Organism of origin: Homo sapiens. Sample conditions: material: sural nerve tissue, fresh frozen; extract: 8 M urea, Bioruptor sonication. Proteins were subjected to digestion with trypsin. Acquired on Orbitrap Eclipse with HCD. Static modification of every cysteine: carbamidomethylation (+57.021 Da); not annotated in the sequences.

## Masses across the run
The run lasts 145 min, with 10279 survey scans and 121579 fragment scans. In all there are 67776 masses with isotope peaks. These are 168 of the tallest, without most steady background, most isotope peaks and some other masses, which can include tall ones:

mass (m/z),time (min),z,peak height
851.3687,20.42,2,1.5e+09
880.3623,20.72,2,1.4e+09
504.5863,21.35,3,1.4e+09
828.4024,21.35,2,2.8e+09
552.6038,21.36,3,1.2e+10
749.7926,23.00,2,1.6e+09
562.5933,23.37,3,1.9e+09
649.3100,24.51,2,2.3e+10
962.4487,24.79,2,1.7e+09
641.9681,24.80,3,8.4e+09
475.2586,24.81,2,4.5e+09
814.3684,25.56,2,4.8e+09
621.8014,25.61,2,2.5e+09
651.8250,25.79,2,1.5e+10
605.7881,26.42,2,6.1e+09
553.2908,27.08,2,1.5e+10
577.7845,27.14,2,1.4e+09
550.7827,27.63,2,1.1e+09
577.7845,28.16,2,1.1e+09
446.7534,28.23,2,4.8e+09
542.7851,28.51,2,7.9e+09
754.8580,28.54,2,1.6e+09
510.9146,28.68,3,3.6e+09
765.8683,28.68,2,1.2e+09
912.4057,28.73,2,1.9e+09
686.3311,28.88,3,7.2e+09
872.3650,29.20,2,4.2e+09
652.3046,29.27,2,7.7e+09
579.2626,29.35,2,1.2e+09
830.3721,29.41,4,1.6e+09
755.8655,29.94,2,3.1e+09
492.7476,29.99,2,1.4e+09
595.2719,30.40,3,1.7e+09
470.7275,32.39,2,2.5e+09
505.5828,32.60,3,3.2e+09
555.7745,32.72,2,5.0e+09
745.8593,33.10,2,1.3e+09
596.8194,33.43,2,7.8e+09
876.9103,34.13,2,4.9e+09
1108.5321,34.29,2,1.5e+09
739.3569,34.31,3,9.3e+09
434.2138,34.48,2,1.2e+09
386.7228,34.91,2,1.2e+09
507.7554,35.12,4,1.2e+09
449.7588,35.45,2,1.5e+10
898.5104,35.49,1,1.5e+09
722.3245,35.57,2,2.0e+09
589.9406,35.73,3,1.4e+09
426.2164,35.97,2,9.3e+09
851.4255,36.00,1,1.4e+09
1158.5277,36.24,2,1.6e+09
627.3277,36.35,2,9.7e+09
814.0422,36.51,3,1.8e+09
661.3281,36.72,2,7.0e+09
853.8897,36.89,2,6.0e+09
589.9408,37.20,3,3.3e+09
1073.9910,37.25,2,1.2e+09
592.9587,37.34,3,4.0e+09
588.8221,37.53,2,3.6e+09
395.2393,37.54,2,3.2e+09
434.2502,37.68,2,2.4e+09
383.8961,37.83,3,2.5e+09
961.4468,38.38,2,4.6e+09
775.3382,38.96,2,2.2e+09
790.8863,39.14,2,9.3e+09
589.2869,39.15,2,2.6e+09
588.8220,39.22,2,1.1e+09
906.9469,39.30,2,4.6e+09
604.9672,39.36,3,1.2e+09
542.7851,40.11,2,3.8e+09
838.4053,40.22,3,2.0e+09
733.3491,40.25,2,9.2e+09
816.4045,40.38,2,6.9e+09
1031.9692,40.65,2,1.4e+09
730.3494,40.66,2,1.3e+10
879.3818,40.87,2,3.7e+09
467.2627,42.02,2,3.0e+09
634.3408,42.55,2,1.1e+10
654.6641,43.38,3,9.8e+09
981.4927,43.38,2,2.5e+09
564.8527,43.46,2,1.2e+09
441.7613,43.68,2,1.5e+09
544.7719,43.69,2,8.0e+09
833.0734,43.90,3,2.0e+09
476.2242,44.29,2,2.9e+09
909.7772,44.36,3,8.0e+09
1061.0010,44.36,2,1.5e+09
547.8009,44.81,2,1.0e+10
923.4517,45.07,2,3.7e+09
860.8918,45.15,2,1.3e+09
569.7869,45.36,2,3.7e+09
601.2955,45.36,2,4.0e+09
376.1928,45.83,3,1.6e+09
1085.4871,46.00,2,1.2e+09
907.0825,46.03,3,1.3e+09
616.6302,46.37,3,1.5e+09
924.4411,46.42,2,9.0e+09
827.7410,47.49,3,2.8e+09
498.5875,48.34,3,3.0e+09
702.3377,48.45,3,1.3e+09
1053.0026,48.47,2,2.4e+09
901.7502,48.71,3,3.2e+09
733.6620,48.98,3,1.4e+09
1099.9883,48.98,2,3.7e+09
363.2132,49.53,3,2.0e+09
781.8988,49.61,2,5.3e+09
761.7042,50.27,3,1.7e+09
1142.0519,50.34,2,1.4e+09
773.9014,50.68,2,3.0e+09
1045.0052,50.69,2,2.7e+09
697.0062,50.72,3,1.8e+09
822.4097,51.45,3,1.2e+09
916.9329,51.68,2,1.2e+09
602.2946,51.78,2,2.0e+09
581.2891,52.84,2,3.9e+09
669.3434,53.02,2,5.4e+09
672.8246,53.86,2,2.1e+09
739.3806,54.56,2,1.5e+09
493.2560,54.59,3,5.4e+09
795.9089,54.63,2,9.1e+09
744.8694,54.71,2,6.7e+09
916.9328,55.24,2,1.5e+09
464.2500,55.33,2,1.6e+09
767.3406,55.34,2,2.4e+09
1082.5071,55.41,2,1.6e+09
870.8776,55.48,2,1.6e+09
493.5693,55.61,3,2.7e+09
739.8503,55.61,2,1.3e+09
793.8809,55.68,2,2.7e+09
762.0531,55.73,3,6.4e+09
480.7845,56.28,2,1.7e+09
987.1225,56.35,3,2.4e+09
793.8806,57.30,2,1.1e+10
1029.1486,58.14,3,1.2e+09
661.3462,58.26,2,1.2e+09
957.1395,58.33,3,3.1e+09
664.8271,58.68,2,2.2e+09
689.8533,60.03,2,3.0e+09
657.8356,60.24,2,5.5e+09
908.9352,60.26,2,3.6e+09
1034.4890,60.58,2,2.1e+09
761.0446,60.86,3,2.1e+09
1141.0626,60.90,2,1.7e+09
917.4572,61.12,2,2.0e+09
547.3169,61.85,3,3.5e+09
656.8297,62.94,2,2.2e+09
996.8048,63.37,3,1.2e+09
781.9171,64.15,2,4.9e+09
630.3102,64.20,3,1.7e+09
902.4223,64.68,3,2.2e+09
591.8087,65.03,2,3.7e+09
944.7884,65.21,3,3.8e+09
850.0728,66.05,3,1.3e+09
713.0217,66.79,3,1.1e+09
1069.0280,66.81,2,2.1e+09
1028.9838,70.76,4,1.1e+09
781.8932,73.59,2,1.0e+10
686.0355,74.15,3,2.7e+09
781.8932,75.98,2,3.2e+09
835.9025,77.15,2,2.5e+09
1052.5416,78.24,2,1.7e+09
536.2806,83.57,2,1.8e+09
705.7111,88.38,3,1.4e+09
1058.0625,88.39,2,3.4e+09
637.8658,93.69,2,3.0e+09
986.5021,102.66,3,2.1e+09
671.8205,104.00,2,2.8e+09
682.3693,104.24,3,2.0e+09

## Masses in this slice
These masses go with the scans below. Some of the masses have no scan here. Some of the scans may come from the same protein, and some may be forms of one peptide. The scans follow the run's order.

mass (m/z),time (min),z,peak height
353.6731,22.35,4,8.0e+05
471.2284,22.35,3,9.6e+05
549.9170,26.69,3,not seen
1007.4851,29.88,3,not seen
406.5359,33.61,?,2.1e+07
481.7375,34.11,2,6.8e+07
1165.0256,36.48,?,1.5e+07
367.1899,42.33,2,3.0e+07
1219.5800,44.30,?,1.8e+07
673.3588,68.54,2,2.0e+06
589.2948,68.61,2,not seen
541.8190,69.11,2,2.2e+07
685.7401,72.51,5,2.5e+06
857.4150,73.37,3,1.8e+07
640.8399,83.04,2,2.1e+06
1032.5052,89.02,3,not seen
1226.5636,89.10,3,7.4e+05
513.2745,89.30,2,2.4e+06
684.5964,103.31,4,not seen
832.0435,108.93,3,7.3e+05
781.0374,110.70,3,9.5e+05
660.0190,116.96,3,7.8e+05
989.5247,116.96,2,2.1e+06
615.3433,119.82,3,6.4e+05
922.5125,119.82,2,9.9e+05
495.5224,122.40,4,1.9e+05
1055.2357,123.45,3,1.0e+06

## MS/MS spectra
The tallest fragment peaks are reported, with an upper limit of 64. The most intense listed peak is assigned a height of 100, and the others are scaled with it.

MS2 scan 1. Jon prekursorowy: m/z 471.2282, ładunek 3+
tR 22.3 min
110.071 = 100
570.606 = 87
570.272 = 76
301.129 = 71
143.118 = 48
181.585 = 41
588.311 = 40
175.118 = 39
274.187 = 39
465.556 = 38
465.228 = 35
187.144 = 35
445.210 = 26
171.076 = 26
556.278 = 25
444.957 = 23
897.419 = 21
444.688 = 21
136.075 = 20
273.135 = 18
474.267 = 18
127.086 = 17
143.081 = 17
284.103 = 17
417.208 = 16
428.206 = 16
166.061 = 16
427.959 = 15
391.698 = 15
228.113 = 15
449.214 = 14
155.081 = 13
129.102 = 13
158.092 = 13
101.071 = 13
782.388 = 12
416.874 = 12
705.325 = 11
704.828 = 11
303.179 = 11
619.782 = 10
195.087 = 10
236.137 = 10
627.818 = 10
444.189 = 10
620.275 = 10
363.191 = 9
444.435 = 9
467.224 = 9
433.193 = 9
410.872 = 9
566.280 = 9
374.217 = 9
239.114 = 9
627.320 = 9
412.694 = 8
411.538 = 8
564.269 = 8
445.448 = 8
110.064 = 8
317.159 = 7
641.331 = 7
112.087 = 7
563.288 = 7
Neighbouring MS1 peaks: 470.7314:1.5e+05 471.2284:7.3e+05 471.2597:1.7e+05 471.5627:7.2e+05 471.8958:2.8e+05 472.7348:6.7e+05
Assigned peaks:
* 110.071 = imm. H
* 301.129 = b2
* 588.311 = y5
* 175.118 = y1
* 274.187 = y2
* 465.556 = prec-NH3+++
* 465.228 = prec-H2O+++
* 556.278 = y10++
* 897.419 = y8
* 136.075 = imm. Y
* 273.135 = a2
* 474.267 = y4
* 417.208 = y11+++ isotope
* 391.698 = y7++
* 449.214 = y8++
* 158.092 = y1-NH3
* 782.388 = y7
* 416.874 = y11+++
* 195.087 = int. GH
* 363.191 = y6++
* 467.224 = int. HTIN(+0.98)
* 239.114 = int. HT
* 112.087 = imm. R-NH3
Shortlist:
1. YHTIN(+0.98)GHNAEVR [0.99]
Protein: Heterogeneous nuclear ribonucleoproteins A2/B1 (HNRNPA2B1, P22626)

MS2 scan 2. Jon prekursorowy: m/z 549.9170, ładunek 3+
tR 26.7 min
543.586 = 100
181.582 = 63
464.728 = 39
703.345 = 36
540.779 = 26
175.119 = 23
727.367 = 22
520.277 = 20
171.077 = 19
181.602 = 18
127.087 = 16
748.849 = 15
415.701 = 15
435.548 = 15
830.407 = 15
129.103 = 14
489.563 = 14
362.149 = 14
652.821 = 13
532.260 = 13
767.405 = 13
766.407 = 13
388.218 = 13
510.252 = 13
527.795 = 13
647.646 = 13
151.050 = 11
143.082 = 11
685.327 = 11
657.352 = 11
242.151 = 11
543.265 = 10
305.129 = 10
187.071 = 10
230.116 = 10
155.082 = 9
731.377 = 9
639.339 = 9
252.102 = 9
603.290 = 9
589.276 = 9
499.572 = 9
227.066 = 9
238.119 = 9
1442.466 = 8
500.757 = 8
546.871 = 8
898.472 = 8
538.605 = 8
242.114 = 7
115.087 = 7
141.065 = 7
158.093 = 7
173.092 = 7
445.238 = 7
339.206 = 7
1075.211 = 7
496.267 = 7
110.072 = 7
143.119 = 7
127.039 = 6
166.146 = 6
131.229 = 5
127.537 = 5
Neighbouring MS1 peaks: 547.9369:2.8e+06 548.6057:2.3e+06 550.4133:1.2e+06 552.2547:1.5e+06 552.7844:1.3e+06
Assigned peaks: no ion series assigned
Shortlist: unidentified

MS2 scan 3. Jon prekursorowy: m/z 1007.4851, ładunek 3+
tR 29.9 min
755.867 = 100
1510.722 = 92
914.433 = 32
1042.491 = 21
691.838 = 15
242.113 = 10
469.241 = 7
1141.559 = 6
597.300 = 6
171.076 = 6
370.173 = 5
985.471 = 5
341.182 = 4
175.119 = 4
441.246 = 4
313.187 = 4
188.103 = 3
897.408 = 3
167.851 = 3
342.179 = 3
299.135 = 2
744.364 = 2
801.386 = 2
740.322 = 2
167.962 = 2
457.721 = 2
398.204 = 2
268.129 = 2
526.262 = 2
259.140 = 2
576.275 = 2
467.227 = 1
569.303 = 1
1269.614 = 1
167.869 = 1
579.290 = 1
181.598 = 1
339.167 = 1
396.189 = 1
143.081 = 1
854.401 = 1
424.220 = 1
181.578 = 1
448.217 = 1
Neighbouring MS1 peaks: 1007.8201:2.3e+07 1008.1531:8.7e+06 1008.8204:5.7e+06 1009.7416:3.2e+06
Assigned peaks:
* 691.838 = y12-H2O++
* 341.182 = y6++
* 175.119 = y1
* 801.386 = b15-NH3++
* 268.129 = b3-NH3
* 576.275 = b6
* 448.217 = b4
Shortlist:
1. LGNYAGAVQDCERAICIDPAYSKAYGR selected as M+2 [0.55]
2. NTLFNLSNFLDKSGSHGYDMSTFIRR [0.10]
3. anything else [0.35]
Protein: Small glutamine-rich tetratricopeptide repeat-containing protein alpha (SGTA, O43765), if the peptide is right

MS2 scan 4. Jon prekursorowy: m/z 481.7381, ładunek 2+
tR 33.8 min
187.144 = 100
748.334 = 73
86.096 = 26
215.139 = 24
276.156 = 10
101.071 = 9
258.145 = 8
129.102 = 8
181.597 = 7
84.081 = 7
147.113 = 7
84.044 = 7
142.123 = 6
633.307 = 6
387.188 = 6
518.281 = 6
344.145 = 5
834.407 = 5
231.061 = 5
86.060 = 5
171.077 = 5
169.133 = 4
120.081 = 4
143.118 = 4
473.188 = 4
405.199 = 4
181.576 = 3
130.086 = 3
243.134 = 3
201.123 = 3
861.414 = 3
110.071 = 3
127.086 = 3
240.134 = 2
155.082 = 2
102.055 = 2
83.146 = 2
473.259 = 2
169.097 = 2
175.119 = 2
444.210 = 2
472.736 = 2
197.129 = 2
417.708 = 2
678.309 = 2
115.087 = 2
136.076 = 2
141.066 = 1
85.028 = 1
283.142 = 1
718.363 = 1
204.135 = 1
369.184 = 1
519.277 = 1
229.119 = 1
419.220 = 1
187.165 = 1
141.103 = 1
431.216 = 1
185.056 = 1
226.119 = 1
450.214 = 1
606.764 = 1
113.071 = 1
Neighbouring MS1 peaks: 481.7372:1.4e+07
Assigned peaks:
* 187.144 = a2
* 748.334 = y6
* 86.096 = imm. L/I
* 215.139 = b2
* 276.156 = y2
* 258.145 = y2-H2O
* 129.102 = y1-H2O
* 84.081 = imm. K-NH3
* 147.113 = y1
* 84.044 = imm. E-H2O
* 633.307 = y5
* 387.188 = y3-H2O
* 518.281 = y4
* 344.145 = int. IDD
* 231.061 = int. DD
* 473.188 = int. DDLE
* 405.199 = y3
* 130.086 = y1-NH3
* 243.134 = int. LE
* 201.123 = int. ID-CO
* 861.414 = y7
* 102.055 = imm. E
* 472.736 = prec-H2O++
* 197.129 = b2-H2O
* 229.119 = int. ID
* 431.216 = y7++
Shortlist:
1. TIDDLEEK [0.99]
Protein: Tropomyosin alpha-4 chain (TPM4, P67936)

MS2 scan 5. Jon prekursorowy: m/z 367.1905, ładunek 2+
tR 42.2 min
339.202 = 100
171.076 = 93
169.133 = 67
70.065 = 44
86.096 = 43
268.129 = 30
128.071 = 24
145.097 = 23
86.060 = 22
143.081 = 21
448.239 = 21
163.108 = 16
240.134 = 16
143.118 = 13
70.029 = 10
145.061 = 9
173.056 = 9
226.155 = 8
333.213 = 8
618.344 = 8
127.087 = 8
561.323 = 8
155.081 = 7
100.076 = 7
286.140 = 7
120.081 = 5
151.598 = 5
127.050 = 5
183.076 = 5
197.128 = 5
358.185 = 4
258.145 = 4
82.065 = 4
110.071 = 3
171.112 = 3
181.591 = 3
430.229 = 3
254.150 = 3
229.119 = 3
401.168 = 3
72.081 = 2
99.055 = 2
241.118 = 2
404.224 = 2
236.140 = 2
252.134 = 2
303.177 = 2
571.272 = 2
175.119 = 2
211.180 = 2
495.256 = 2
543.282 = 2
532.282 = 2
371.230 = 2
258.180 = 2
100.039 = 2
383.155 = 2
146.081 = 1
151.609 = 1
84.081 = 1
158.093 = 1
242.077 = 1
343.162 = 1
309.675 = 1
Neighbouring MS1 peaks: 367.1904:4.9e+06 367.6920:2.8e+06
Assigned peaks:
* 86.096 = imm. L/I
* 268.129 = b3-H2O
* 448.239 = y4
* 145.061 = a2
* 173.056 = b2
* 333.213 = y3
* 618.344 = y6
* 561.323 = y5
* 286.140 = b3
* 358.185 = prec-H2O++
* 258.145 = a3
* 430.229 = y4-H2O
* 401.168 = b4
* 72.081 = imm. V
* 383.155 = b4-H2O
* 84.081 = imm. K-NH3
* 309.675 = y6++
Shortlist:
1. DGLDVSK [0.90]
Protein: Cytoplasmic dynein 1 heavy chain 1 (DYNC1H1, Q14204)

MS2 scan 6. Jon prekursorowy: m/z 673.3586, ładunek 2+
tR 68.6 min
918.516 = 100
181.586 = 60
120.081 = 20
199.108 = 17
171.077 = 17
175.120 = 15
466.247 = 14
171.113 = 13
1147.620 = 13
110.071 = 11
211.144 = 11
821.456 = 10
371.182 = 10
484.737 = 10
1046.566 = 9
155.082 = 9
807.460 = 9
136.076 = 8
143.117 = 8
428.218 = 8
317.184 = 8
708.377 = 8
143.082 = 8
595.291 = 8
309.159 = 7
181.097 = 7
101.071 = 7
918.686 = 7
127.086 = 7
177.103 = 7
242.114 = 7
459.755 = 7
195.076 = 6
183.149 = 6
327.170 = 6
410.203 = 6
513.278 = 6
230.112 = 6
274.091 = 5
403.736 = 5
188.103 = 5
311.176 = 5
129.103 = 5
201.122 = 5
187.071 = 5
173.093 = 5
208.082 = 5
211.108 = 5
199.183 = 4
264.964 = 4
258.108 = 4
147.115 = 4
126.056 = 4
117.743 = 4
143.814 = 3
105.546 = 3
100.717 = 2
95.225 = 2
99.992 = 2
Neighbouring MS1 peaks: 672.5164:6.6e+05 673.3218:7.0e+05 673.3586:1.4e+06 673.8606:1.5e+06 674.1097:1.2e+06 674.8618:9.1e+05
Assigned peaks:
* 918.516 = y8
* 120.081 = imm. F
* 199.108 = b2
* 175.120 = y1
* 466.247 = y4
* 171.113 = a2
* 1147.620 = y10
* 211.144 = int. PL
* 821.456 = y7
* 1046.566 = y9
* 428.218 = b4
* 708.377 = y6
* 595.291 = y5
* 309.159 = int. PTQ-H2O
* 181.097 = b2-H2O
* 101.071 = imm. Q
* 459.755 = y8++
* 183.149 = int. PL-CO
* 327.170 = int. PTQ
* 410.203 = b4-H2O
Shortlist:
1. TPTQPLLESGFR [0.99]
Protein: Tensin-1 (TNS1, Q9HBL0)

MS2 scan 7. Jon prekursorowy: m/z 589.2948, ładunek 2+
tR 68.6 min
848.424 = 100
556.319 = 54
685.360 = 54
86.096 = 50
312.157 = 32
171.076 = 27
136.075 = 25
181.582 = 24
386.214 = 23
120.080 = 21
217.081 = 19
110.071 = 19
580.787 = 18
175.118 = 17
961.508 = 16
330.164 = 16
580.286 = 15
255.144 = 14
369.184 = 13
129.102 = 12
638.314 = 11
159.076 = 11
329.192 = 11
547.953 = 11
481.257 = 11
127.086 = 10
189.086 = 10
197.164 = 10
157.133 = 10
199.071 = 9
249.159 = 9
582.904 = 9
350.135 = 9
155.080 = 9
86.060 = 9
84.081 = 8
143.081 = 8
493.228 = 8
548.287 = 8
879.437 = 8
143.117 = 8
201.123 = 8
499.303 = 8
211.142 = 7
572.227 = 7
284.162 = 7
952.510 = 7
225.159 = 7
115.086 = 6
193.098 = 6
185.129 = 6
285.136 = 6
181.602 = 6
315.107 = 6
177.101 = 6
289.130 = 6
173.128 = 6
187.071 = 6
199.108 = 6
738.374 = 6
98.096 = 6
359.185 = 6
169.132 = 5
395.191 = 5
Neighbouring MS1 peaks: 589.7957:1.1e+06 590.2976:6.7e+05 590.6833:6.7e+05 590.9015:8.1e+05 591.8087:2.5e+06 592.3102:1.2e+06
Assigned peaks:
* 848.424 = y8
* 556.319 = y6
* 685.360 = y7
* 86.096 = imm. L/I
* 312.157 = b3-H2O
* 136.075 = imm. Y
* 386.214 = y4
* 217.081 = b2
* 580.787 = prec-H2O++ isotope
* 175.118 = y1
* 961.508 = y9
* 330.164 = b3
* 580.286 = prec-H2O++
* 255.144 = y2-NH3
* 369.184 = y4-NH3
* 159.076 = int. EG-CO
* 329.192 = y3
* 481.257 = y9++
* 127.086 = int. GP-CO
* 189.086 = a2
* 199.071 = b2-H2O
* 350.135 = int. YEG
* 155.080 = int. GP
* 493.228 = b4
* 187.071 = int. EG
Shortlist:
1. DTIYEGIGGPR [0.99]
Protein: Collagen alpha-1(V) chain (COL5A1, P20908)

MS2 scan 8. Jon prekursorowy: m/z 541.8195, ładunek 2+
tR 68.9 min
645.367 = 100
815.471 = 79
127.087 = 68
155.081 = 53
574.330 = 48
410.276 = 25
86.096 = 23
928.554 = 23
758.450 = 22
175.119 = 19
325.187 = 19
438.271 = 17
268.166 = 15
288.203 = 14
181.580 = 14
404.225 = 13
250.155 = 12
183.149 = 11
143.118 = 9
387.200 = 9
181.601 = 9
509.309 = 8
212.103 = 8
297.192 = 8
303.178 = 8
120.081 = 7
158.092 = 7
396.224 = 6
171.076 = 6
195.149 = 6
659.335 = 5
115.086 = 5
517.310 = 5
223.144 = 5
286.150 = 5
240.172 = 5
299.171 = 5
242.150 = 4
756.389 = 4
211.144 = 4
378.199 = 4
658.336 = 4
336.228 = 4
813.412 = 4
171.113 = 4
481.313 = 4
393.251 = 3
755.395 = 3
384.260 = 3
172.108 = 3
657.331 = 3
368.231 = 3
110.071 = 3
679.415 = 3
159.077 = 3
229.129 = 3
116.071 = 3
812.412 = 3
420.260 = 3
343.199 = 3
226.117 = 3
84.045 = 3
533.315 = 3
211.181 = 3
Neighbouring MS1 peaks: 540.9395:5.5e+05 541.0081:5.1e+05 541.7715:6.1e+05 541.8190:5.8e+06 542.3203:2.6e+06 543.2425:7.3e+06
Assigned peaks:
* 645.367 = y6
* 574.330 = y5
* 410.276 = a5
* 86.096 = imm. L/I
* 175.119 = y1
* 438.271 = b5
* 268.166 = int. IPG
* 509.309 = b6
* 158.092 = y1-NH3
* 195.149 = b2-H2O
* 299.171 = int. ALN
* 481.313 = a6
* 420.260 = b5-H2O
* 226.117 = int. PGA
Shortlist:
1. VIPGAAALNTR [0.90]
Protein: a variant or close relative of Septin-2 (SEPTIN2, Q15019)

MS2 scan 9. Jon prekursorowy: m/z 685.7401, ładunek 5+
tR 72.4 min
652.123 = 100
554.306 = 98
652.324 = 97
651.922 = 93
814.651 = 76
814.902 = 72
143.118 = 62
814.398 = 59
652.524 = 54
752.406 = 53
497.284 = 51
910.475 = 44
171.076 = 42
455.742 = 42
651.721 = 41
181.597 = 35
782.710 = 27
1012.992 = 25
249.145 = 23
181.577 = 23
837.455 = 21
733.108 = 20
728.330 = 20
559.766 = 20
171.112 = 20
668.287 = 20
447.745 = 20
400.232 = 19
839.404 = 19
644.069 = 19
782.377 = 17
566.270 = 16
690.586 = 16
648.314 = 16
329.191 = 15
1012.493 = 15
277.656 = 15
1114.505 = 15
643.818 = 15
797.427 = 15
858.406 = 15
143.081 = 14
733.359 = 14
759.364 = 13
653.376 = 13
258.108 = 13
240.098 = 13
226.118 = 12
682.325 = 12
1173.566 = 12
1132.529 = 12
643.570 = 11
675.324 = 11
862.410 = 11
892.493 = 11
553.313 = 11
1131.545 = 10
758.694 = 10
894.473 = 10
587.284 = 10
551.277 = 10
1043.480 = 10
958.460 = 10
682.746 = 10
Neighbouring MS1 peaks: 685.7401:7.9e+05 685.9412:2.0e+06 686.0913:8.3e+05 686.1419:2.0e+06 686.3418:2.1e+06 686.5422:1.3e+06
Assigned peaks: no ion series assigned
Shortlist: no reliable match

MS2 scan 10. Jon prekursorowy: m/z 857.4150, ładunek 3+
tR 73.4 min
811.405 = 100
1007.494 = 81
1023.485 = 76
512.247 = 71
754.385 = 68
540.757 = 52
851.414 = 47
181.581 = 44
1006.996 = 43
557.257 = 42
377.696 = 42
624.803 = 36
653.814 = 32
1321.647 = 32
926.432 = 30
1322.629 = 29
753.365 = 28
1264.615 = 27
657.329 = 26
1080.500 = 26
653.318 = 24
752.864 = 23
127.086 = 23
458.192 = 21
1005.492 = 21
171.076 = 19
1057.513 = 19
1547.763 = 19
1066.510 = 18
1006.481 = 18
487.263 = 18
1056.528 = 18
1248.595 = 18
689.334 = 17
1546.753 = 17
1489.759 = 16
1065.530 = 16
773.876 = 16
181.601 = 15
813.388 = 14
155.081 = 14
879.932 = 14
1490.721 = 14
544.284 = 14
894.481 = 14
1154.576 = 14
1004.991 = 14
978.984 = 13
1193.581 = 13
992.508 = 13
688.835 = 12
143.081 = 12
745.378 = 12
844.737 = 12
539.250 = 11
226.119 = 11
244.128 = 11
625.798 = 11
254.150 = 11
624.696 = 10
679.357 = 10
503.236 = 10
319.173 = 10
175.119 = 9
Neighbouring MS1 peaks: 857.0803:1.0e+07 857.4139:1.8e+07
Assigned peaks: no ion series assigned
Shortlist: none found

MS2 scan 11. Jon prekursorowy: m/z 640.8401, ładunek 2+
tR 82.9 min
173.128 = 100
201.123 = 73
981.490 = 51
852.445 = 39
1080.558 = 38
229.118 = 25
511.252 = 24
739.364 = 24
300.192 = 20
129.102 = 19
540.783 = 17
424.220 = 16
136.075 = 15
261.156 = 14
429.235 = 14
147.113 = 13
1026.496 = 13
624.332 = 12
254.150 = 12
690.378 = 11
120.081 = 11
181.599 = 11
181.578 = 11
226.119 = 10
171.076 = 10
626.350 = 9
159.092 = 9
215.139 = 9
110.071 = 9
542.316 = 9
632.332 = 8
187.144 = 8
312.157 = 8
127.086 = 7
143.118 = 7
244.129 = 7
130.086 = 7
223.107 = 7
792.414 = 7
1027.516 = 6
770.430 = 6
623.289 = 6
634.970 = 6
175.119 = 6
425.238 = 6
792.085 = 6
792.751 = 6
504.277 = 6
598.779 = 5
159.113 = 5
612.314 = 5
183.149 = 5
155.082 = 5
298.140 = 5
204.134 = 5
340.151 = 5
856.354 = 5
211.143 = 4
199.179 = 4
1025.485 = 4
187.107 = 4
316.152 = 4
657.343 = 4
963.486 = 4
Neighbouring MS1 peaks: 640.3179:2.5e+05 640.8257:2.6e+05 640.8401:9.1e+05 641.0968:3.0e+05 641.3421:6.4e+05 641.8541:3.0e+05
Assigned peaks:
* 173.128 = a2
* 201.123 = b2
* 981.490 = y8
* 852.445 = y7
* 1080.558 = y9
* 229.118 = int. VE
* 511.252 = y4
* 739.364 = y6
* 300.192 = b3
* 129.102 = y1-H2O
* 540.783 = y9++
* 424.220 = y3
* 136.075 = imm. Y
* 261.156 = y2
* 429.235 = b4
* 147.113 = y1
* 624.332 = y5
* 542.316 = b5
* 632.332 = prec-NH3++
* 244.129 = y2-NH3
* 130.086 = y1-NH3
* 770.430 = b7
* 298.140 = int. DLS-H2O
* 316.152 = int. DLS
* 657.343 = b6
* 963.486 = y8-H2O
Shortlist:
1. SLVELDLSYNK [0.99]
Protein: Lumican (LUM, P51884)

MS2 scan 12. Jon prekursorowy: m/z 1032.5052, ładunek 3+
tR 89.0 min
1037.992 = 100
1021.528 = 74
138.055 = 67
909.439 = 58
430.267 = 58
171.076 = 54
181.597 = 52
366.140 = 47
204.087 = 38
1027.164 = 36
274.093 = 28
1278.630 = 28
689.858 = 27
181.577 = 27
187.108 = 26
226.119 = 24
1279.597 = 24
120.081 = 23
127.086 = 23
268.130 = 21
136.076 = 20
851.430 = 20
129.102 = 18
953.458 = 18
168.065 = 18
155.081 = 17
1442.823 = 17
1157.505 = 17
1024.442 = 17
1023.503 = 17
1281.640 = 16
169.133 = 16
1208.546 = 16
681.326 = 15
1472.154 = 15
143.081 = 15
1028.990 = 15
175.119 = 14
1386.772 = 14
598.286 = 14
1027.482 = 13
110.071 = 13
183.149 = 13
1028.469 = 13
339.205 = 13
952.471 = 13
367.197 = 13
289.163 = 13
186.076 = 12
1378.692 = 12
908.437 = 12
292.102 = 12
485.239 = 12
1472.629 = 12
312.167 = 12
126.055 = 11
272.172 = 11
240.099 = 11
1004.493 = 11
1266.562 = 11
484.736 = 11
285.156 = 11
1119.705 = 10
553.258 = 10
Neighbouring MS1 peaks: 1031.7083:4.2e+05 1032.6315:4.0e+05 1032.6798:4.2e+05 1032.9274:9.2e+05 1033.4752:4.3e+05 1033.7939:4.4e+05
Assigned peaks:
* 1037.992 = y22++
* 1021.528 = b11
* 909.439 = y19++
* 430.267 = y4
* 1278.630 = b14
* 689.858 = y14++
* 268.130 = int. P(+15.99)GP
* 851.430 = b9
* 129.102 = y1-H2O
* 1281.640 = y13
* 1028.990 = y22-H2O++
* 367.197 = int. P(+15.99)GPV
* 1378.692 = y14
* 908.437 = b10
* 1004.493 = b11-NH3
* 553.258 = int. P(+15.99)GPVGE
Shortlist:
1. GIP(+15.99)GPVGEQGLP(+15.99)GSP(+15.99)GPDGPP(+15.99)GPM(+15.99)GP(+15.99)PGLP(+15.99)GLK [0.15]
2. GIPGP(+15.99)VGEQGLP(+15.99)GSP(+15.99)GPDGPP(+15.99)GPM(+15.99)GPP(+15.99)GLP(+15.99)GLK [0.15]
3. anything else [0.70]
Protein: Collagen alpha-1(V) chain (COL5A1, P20908), if the peptide is right

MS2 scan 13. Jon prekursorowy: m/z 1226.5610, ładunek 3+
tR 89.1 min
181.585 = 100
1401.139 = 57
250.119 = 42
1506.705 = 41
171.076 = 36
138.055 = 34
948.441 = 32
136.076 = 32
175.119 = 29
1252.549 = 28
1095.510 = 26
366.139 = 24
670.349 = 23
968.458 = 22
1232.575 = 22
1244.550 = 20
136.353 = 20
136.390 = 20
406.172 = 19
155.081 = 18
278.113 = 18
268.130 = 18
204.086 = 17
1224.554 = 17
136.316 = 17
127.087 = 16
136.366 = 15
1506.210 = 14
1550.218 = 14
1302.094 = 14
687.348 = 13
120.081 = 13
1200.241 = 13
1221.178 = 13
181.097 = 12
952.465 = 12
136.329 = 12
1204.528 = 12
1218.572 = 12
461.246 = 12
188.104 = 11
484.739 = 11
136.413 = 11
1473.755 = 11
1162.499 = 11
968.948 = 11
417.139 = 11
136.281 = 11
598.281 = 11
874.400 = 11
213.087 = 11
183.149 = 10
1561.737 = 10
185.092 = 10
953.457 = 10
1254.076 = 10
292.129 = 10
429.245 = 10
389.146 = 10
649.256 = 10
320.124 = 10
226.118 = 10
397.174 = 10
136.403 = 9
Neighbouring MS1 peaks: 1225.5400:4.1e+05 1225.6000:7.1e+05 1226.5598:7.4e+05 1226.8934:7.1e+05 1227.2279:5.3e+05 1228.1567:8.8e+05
Assigned peaks:
* 1401.139 = y26++
* 250.119 = a2
* 1506.705 = y28++ isotope
* 948.441 = y9
* 136.076 = imm. Y
* 175.119 = y1
* 1252.549 = y23++
* 1095.510 = y10
* 968.458 = y17++
* 1232.575 = y11
* 406.172 = b3
* 278.113 = b2
* 1506.210 = y28++
* 1302.094 = y24++
* 687.348 = y6
* 120.081 = imm. F
* 461.246 = y4
* 389.146 = b3-NH3
* 649.256 = b6-H2O
Shortlist:
1. NYQSSSPLPTVGSSYSSPDYSLQHFSSSPESQAR [0.90]
Protein: Tensin-1 (TNS1, Q9HBL0)

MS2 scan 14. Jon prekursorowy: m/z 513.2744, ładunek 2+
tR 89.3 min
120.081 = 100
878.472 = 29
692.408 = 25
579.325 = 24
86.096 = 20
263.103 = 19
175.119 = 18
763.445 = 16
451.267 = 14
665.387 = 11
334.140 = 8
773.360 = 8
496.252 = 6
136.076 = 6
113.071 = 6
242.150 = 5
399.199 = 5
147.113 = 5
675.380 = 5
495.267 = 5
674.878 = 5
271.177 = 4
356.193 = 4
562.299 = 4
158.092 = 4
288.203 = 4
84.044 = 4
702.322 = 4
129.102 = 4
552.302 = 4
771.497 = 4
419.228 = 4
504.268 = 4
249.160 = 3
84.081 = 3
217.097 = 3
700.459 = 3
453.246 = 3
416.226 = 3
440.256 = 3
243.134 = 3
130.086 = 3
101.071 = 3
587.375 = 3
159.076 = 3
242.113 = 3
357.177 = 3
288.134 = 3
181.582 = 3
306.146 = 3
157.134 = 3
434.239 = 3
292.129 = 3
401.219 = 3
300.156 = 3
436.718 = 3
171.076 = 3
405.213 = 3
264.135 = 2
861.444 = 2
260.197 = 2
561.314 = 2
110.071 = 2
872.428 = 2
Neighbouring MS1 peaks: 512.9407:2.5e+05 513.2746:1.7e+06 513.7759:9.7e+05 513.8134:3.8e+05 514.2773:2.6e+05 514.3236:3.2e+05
Assigned peaks:
* 120.081 = imm. F
* 878.472 = y7
* 692.408 = y5
* 579.325 = y4
* 86.096 = imm. L/I
* 263.103 = b2
* 175.119 = y1
* 763.445 = y6
* 451.267 = y3
* 334.140 = b3
* 136.076 = imm. Y
* 242.150 = int. LQ
* 675.380 = y5-NH3
* 271.177 = y2-NH3
* 562.299 = y4-NH3
* 158.092 = y1-NH3
* 288.203 = y2
* 84.044 = imm. Q-NH3
* 504.268 = prec-H2O++
* 101.071 = imm. Q
* 306.146 = a3
* 434.239 = y3-NH3
* 292.129 = int. QY
* 300.156 = int. N(+0.98)AL
* 405.213 = int. LQY
* 264.135 = int. QY-CO
* 861.444 = y7-NH3
* 561.314 = y4-H2O
Shortlist:
1. FN(+0.98)ALQYLR [0.99]
Protein: Lumican (LUM, P51884)

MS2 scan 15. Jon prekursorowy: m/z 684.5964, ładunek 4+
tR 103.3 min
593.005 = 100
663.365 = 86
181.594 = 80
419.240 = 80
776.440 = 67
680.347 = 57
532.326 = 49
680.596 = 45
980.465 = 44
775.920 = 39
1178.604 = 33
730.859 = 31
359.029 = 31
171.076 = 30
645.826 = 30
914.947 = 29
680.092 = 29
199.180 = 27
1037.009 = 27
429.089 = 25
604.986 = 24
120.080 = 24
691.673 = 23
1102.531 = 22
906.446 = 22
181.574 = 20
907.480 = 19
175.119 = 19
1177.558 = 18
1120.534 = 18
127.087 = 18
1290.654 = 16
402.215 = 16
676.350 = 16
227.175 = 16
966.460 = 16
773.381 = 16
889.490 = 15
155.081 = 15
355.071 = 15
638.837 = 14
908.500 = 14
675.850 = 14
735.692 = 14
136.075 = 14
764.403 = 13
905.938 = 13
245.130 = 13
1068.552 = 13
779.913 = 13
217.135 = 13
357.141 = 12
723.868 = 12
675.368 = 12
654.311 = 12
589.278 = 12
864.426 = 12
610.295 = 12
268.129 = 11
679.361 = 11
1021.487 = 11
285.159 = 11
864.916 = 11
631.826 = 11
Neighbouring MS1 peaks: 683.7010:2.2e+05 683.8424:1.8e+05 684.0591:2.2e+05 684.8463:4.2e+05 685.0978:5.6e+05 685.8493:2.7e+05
Assigned peaks:
* 663.365 = y5
* 419.240 = y3
* 776.440 = y6
* 680.347 = prec-NH3++++
* 532.326 = y4
* 680.596 = prec-NH3++++ isotope
* 980.465 = b21++
* 1178.604 = y10
* 730.859 = b16++
* 171.076 = int. P(+15.99)G
* 645.826 = b14++
* 914.947 = b20++
* 680.092 = prec-H2O++++
* 1037.009 = b22++
* 120.080 = imm. F
* 1102.531 = b23++
* 906.446 = b20-H2O++ isotope
* 907.480 = y7
* 175.119 = y1
* 1177.558 = b13
* 1120.534 = b12
* 127.087 = a2
* 1290.654 = b14
* 402.215 = y3-NH3
* 155.081 = b2
* 764.403 = b8
* 905.938 = b20-H2O++
* 245.130 = int. ML
* 779.913 = y14++
* 217.135 = int. ML-CO
* 357.141 = int. P(+15.99)GAD
* 589.278 = b13++
* 864.426 = b19++
* 268.129 = b3
Shortlist:
1. GPP(+15.99)GRP(+15.99)GLP(+15.99)GADGLP(+15.99)GPP(+15.99)GTMLMLPFR [0.65]
2. GP(+15.99)PGRP(+15.99)GLP(+15.99)GADGLP(+15.99)GPP(+15.99)GTMLMLPFR [0.05]
3. anything else [0.30]
Protein: Collagen alpha-1(V) chain (COL5A1, P20908) (or a close relative), if the peptide is right

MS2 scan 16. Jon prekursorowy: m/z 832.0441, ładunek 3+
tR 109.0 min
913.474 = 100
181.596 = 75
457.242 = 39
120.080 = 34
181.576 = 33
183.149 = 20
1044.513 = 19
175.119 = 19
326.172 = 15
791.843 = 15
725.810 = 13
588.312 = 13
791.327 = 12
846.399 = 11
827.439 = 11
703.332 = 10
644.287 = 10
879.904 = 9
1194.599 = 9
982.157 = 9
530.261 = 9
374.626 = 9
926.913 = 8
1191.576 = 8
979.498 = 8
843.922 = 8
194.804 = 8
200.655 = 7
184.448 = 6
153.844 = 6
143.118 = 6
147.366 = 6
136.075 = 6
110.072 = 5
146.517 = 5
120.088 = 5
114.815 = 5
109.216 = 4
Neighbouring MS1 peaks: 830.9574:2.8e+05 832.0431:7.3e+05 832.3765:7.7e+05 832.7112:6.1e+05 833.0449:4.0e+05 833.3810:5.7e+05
Assigned peaks:
* 913.474 = y8
* 457.242 = y8++
* 120.080 = imm. F
* 1044.513 = y9
* 175.119 = y1
* 326.172 = int. PLD
* 588.312 = y5
* 703.332 = y6
* 530.261 = b5
* 1191.576 = y10
Shortlist:
1. TNTNVNCPIECFMPLDVQADR [0.90]
Protein: Fibronectin (FN1, P02751)

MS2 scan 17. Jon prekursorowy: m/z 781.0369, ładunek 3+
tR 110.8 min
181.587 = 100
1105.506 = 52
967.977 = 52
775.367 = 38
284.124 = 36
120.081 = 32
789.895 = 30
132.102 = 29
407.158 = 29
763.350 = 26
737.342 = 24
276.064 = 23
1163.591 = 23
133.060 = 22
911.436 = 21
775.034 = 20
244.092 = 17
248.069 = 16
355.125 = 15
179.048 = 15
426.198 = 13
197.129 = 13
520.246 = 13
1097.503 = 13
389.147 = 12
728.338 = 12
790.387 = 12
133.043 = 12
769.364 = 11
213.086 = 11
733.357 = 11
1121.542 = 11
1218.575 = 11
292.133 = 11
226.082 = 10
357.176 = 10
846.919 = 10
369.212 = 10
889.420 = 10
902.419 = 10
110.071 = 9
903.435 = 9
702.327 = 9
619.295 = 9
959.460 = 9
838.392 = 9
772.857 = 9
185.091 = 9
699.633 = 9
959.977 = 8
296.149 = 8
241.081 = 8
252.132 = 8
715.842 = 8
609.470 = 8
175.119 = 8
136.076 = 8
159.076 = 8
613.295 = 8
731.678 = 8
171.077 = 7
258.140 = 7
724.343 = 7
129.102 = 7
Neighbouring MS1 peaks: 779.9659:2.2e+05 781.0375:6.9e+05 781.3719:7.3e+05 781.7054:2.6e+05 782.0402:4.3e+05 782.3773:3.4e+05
Assigned peaks:
* 1105.506 = y9
* 967.977 = b17++
* 775.367 = prec-NH3+++
* 789.895 = b14++
* 132.102 = y1
* 407.158 = y3
* 911.436 = b16++
* 775.034 = prec-H2O+++
* 355.125 = b3-H2O
* 520.246 = y4
* 389.147 = y3-H2O
* 133.043 = imm. C(cam)
* 733.357 = b13++
* 1121.542 = b10
* 1218.575 = b11-H2O
* 292.133 = y2
* 357.176 = int. LDQ
* 846.919 = b15++
* 889.420 = b8-H2O
* 902.419 = b16-H2O++
* 110.071 = imm. H
* 959.460 = y8-H2O
* 838.392 = b15-NH3++
* 241.081 = b2-H2O
* 724.343 = b13-H2O++
Shortlist:
1. EENVGLHQTLDQTLNELN(+0.98)CI [0.90]
Protein: Tropomyosin alpha-4 chain (TPM4, P67936)

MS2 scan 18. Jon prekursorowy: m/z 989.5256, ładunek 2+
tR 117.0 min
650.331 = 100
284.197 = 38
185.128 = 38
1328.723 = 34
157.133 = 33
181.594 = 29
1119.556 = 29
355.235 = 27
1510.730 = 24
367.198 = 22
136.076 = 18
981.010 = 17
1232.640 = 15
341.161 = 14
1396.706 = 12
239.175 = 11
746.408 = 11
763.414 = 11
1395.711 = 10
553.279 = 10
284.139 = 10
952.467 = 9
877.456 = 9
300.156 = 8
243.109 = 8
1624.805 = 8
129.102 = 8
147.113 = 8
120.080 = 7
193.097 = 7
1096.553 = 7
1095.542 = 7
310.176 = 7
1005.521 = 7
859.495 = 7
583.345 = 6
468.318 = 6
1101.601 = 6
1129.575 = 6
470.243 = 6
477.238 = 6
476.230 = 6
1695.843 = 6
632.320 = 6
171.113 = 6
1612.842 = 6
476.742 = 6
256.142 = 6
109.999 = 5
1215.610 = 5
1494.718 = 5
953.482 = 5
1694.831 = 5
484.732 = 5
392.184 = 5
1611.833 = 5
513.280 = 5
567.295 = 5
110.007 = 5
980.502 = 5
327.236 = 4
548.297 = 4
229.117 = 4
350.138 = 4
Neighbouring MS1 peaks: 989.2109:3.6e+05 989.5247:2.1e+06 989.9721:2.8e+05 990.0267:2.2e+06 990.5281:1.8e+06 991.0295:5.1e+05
Assigned peaks:
* 650.331 = y5
* 284.197 = b3
* 185.128 = b2
* 1328.723 = b12
* 157.133 = a2
* 1119.556 = y9
* 355.235 = b4
* 1510.730 = y12
* 367.198 = y3
* 136.076 = imm. Y
* 981.010 = prec-NH3++
* 1232.640 = y10
* 341.161 = int. PWG
* 1396.706 = y11 isotope
* 746.408 = b7
* 763.414 = y6
* 1395.711 = y11
* 553.279 = y4
* 284.139 = int. PW
* 877.456 = y7
* 300.156 = int. AID
* 243.109 = int. NQ
* 129.102 = y1-H2O
* 147.113 = y1
* 310.176 = y2
* 1005.521 = y8
* 859.495 = b8
* 583.345 = b6
* 468.318 = b5
* 1101.601 = b10
* 1695.843 = y14 isotope
* 171.113 = int. VA
* 1612.842 = b14 isotope
* 256.142 = int. PW-CO
* 1215.610 = y10-NH3
* 1694.831 = y14
* 392.184 = int. IDY
* 1611.833 = b14
* 229.117 = int. ID
Shortlist:
1. ALVAIDYINQNLPWGYK [0.99]
Protein: Alpha-2-HS-glycoprotein (AHSG, P02765)

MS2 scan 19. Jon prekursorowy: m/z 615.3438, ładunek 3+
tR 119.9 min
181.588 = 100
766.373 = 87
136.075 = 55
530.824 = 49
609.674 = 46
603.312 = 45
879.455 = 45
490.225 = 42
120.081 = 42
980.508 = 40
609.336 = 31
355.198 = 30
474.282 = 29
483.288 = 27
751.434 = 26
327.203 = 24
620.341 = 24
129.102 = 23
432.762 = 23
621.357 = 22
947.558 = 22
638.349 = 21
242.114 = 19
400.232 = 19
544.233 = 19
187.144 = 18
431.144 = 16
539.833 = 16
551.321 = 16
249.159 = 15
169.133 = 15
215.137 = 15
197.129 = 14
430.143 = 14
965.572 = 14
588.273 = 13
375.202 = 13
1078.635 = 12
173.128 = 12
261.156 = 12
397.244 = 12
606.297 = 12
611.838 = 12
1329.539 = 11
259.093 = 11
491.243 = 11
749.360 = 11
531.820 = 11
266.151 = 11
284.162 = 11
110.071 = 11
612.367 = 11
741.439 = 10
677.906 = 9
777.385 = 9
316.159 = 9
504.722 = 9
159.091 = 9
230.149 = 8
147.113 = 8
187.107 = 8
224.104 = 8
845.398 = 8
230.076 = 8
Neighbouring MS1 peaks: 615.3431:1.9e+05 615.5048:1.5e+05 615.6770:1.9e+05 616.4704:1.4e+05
Assigned peaks:
* 766.373 = y6
* 136.075 = imm. Y
* 609.674 = prec-NH3+++
* 603.312 = y5
* 879.455 = y7
* 490.225 = y4
* 980.508 = y8
* 609.336 = prec-H2O+++
* 355.198 = b4
* 751.434 = b8
* 327.203 = a4
* 620.341 = b7-H2O
* 129.102 = y1-H2O
* 947.558 = b10-H2O
* 638.349 = b7
* 242.114 = b3
* 187.144 = int. LT-CO
* 551.321 = b6
* 169.133 = int. PV-CO
* 215.137 = int. LT
* 197.129 = int. PV
* 965.572 = b10
* 375.202 = y3
* 1078.635 = b11
* 261.156 = y2
* 397.244 = int. LPVS
* 266.151 = int. PVS-H2O
* 284.162 = int. PVS
* 147.113 = y1
* 187.107 = int. VS
* 224.104 = b3-H2O
* 230.076 = int. DN
Shortlist:
1. PSGLPVSLLTLYLDNNK [0.99]
Protein: Lumican (LUM, P51884)

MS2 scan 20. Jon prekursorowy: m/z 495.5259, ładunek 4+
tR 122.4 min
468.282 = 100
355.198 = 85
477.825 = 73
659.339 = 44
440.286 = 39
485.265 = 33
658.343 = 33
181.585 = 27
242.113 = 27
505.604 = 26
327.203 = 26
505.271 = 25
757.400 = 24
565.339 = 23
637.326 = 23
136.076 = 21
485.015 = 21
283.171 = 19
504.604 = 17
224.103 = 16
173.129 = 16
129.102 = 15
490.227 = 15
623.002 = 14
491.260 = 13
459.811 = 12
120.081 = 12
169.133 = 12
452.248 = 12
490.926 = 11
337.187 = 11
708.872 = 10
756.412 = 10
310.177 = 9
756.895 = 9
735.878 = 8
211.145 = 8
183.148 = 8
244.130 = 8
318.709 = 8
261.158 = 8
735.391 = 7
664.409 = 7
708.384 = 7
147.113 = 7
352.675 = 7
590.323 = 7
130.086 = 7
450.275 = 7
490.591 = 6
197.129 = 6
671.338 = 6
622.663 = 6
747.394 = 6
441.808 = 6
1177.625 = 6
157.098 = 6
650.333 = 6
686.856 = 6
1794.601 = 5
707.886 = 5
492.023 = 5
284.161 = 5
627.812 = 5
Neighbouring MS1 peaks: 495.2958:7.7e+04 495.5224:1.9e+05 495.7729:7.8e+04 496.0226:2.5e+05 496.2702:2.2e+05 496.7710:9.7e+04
Assigned peaks:
* 468.282 = b5
* 355.198 = b4
* 440.286 = a5
* 658.343 = y11++
* 242.113 = int. PSG
* 327.203 = a4
* 565.339 = b6
* 136.076 = imm. Y
* 224.103 = int. PSG-H2O
* 129.102 = y1-H2O
* 337.187 = b4-H2O
* 756.412 = y13++
* 211.145 = b2
* 183.148 = a2
* 244.130 = y2-NH3
* 261.158 = y2
* 664.409 = b7
* 708.384 = y12++ isotope
* 147.113 = y1
* 130.086 = y1-NH3
* 450.275 = b5-H2O
* 707.886 = y12++
* 284.161 = int. PVS
Shortlist:
1. LPSGLPVSLLTLYLDNNK and a sodium ion in place of a proton (+21.982 Da), position not fixed by the fragments [0.40]
2. anything else [0.60]
Protein: Lumican (LUM, P51884), if the peptide is right

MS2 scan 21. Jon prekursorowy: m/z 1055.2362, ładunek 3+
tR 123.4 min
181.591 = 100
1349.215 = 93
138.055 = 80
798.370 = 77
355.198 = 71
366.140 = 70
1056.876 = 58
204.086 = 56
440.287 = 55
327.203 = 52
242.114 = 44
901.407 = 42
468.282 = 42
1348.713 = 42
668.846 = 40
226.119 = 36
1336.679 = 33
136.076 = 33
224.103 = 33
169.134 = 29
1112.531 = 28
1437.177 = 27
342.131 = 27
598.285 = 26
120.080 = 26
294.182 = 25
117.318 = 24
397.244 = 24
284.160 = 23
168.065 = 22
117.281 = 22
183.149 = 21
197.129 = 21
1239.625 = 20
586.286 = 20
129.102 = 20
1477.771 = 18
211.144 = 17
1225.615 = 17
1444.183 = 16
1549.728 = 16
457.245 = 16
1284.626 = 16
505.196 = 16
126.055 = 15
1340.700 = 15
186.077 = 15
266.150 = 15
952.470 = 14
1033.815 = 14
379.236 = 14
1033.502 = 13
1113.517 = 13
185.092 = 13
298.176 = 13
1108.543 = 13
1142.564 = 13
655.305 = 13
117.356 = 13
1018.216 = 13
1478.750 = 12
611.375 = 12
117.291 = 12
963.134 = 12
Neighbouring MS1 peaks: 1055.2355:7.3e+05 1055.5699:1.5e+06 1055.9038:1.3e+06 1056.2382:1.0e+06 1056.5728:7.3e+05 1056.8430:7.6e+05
Assigned peaks:
* 1349.215 = y23++ isotope
* 798.370 = y6
* 355.198 = b4
* 440.287 = a5
* 327.203 = a4
* 242.114 = int. PSG
* 468.282 = b5
* 1348.713 = y23++
* 668.846 = y11-NH3++
* 1336.679 = y11-NH3
* 136.076 = imm. Y
* 224.103 = int. PSG-H2O
* 1112.531 = y9
* 342.131 = int. PDE
* 120.080 = imm. F
* 294.182 = y2
* 397.244 = int. LPVS
* 284.160 = int. PVS
* 183.149 = a2
* 586.286 = y4
* 129.102 = y1-H2O
* 211.144 = b2
* 1225.615 = y10
* 457.245 = y3
* 505.196 = int. PDEY
* 266.150 = int. PVS-H2O
* 298.176 = b3
* 611.375 = int. PVSLLT
Shortlist:
1. LPSGLPVSLLTLYLDNNKISNIPDEYFK [0.90]
Protein: Lumican (LUM, P51884)

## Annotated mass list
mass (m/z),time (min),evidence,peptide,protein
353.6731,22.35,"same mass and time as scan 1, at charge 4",YHTIN(+0.98)GHNAEVR,HNRNPA2B1
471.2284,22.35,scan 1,YHTIN(+0.98)GHNAEVR,HNRNPA2B1
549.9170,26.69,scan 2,not assigned,-
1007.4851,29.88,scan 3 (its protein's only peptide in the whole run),LGNYAGAVQDCERAICIDPAYSKAYGR selected as M+2 (uncertain),"SGTA, if the peptide is right (rests on one peptide)"
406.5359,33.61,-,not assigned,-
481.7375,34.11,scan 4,TIDDLEEK,TPM4
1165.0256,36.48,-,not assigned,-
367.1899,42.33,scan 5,DGLDVSK,DYNC1H1
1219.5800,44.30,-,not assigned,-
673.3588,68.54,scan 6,TPTQPLLESGFR,TNS1
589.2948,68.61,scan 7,DTIYEGIGGPR,COL5A1
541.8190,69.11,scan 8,VIPGAAALNTR,a variant or close relative of SEPTIN2
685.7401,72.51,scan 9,not assigned,-
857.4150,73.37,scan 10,not assigned,-
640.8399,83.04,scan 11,SLVELDLSYNK,LUM
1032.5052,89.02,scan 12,GIP(+15.99)GPVGEQGLP(+15.99)GSP(+15.99)GPDGPP(+15.99)GPM(+15.99)GP(+15.99)PGLP(+15.99)GLK (only a guess),"COL5A1, if the peptide is right"
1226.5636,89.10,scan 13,NYQSSSPLPTVGSSYSSPDYSLQHFSSSPESQAR,TNS1
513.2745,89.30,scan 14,FN(+0.98)ALQYLR,LUM
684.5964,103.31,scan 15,GPP(+15.99)GRP(+15.99)GLP(+15.99)GADGLP(+15.99)GPP(+15.99)GTMLMLPFR (uncertain),"COL5A1 (or a close relative), if the peptide is right"
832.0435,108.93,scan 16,TNTNVNCPIECFMPLDVQADR,FN1
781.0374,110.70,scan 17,EENVGLHQTLDQTLNELN(+0.98)CI,TPM4
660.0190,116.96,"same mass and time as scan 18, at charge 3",ALVAIDYINQNLPWGYK,AHSG
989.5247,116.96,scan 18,ALVAIDYINQNLPWGYK,AHSG
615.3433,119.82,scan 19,PSGLPVSLLTLYLDNNK,LUM
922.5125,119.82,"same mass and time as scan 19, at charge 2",PSGLPVSLLTLYLDNNK,LUM
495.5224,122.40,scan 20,"LPSGLPVSLLTLYLDNNK plus a sodium ion in place of a proton (+21.982 Da), site not determined (only a guess)","LUM, if the peptide is right"
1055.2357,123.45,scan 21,LPSGLPVSLLTLYLDNNKISNIPDEYFK,LUM

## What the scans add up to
- Scans 4 and 17: 2 peptides of Tropomyosin alpha-4 chain (TPM4, P67936). These scans cover residues 216-223 and 229-248 of its 248 residues.
- Scans 6 and 13: 2 peptides of Tensin-1 (TNS1, Q9HBL0). These scans cover residues 1209-1220 and 1234-1267 of its 1839 residues.
- Scans 11, 14, 19 and 21: 4 peptides of Lumican (LUM, P51884). These scans cover residues 199-226, 228-235 and 255-265 of its 338 residues. Scan 20 may belong here too.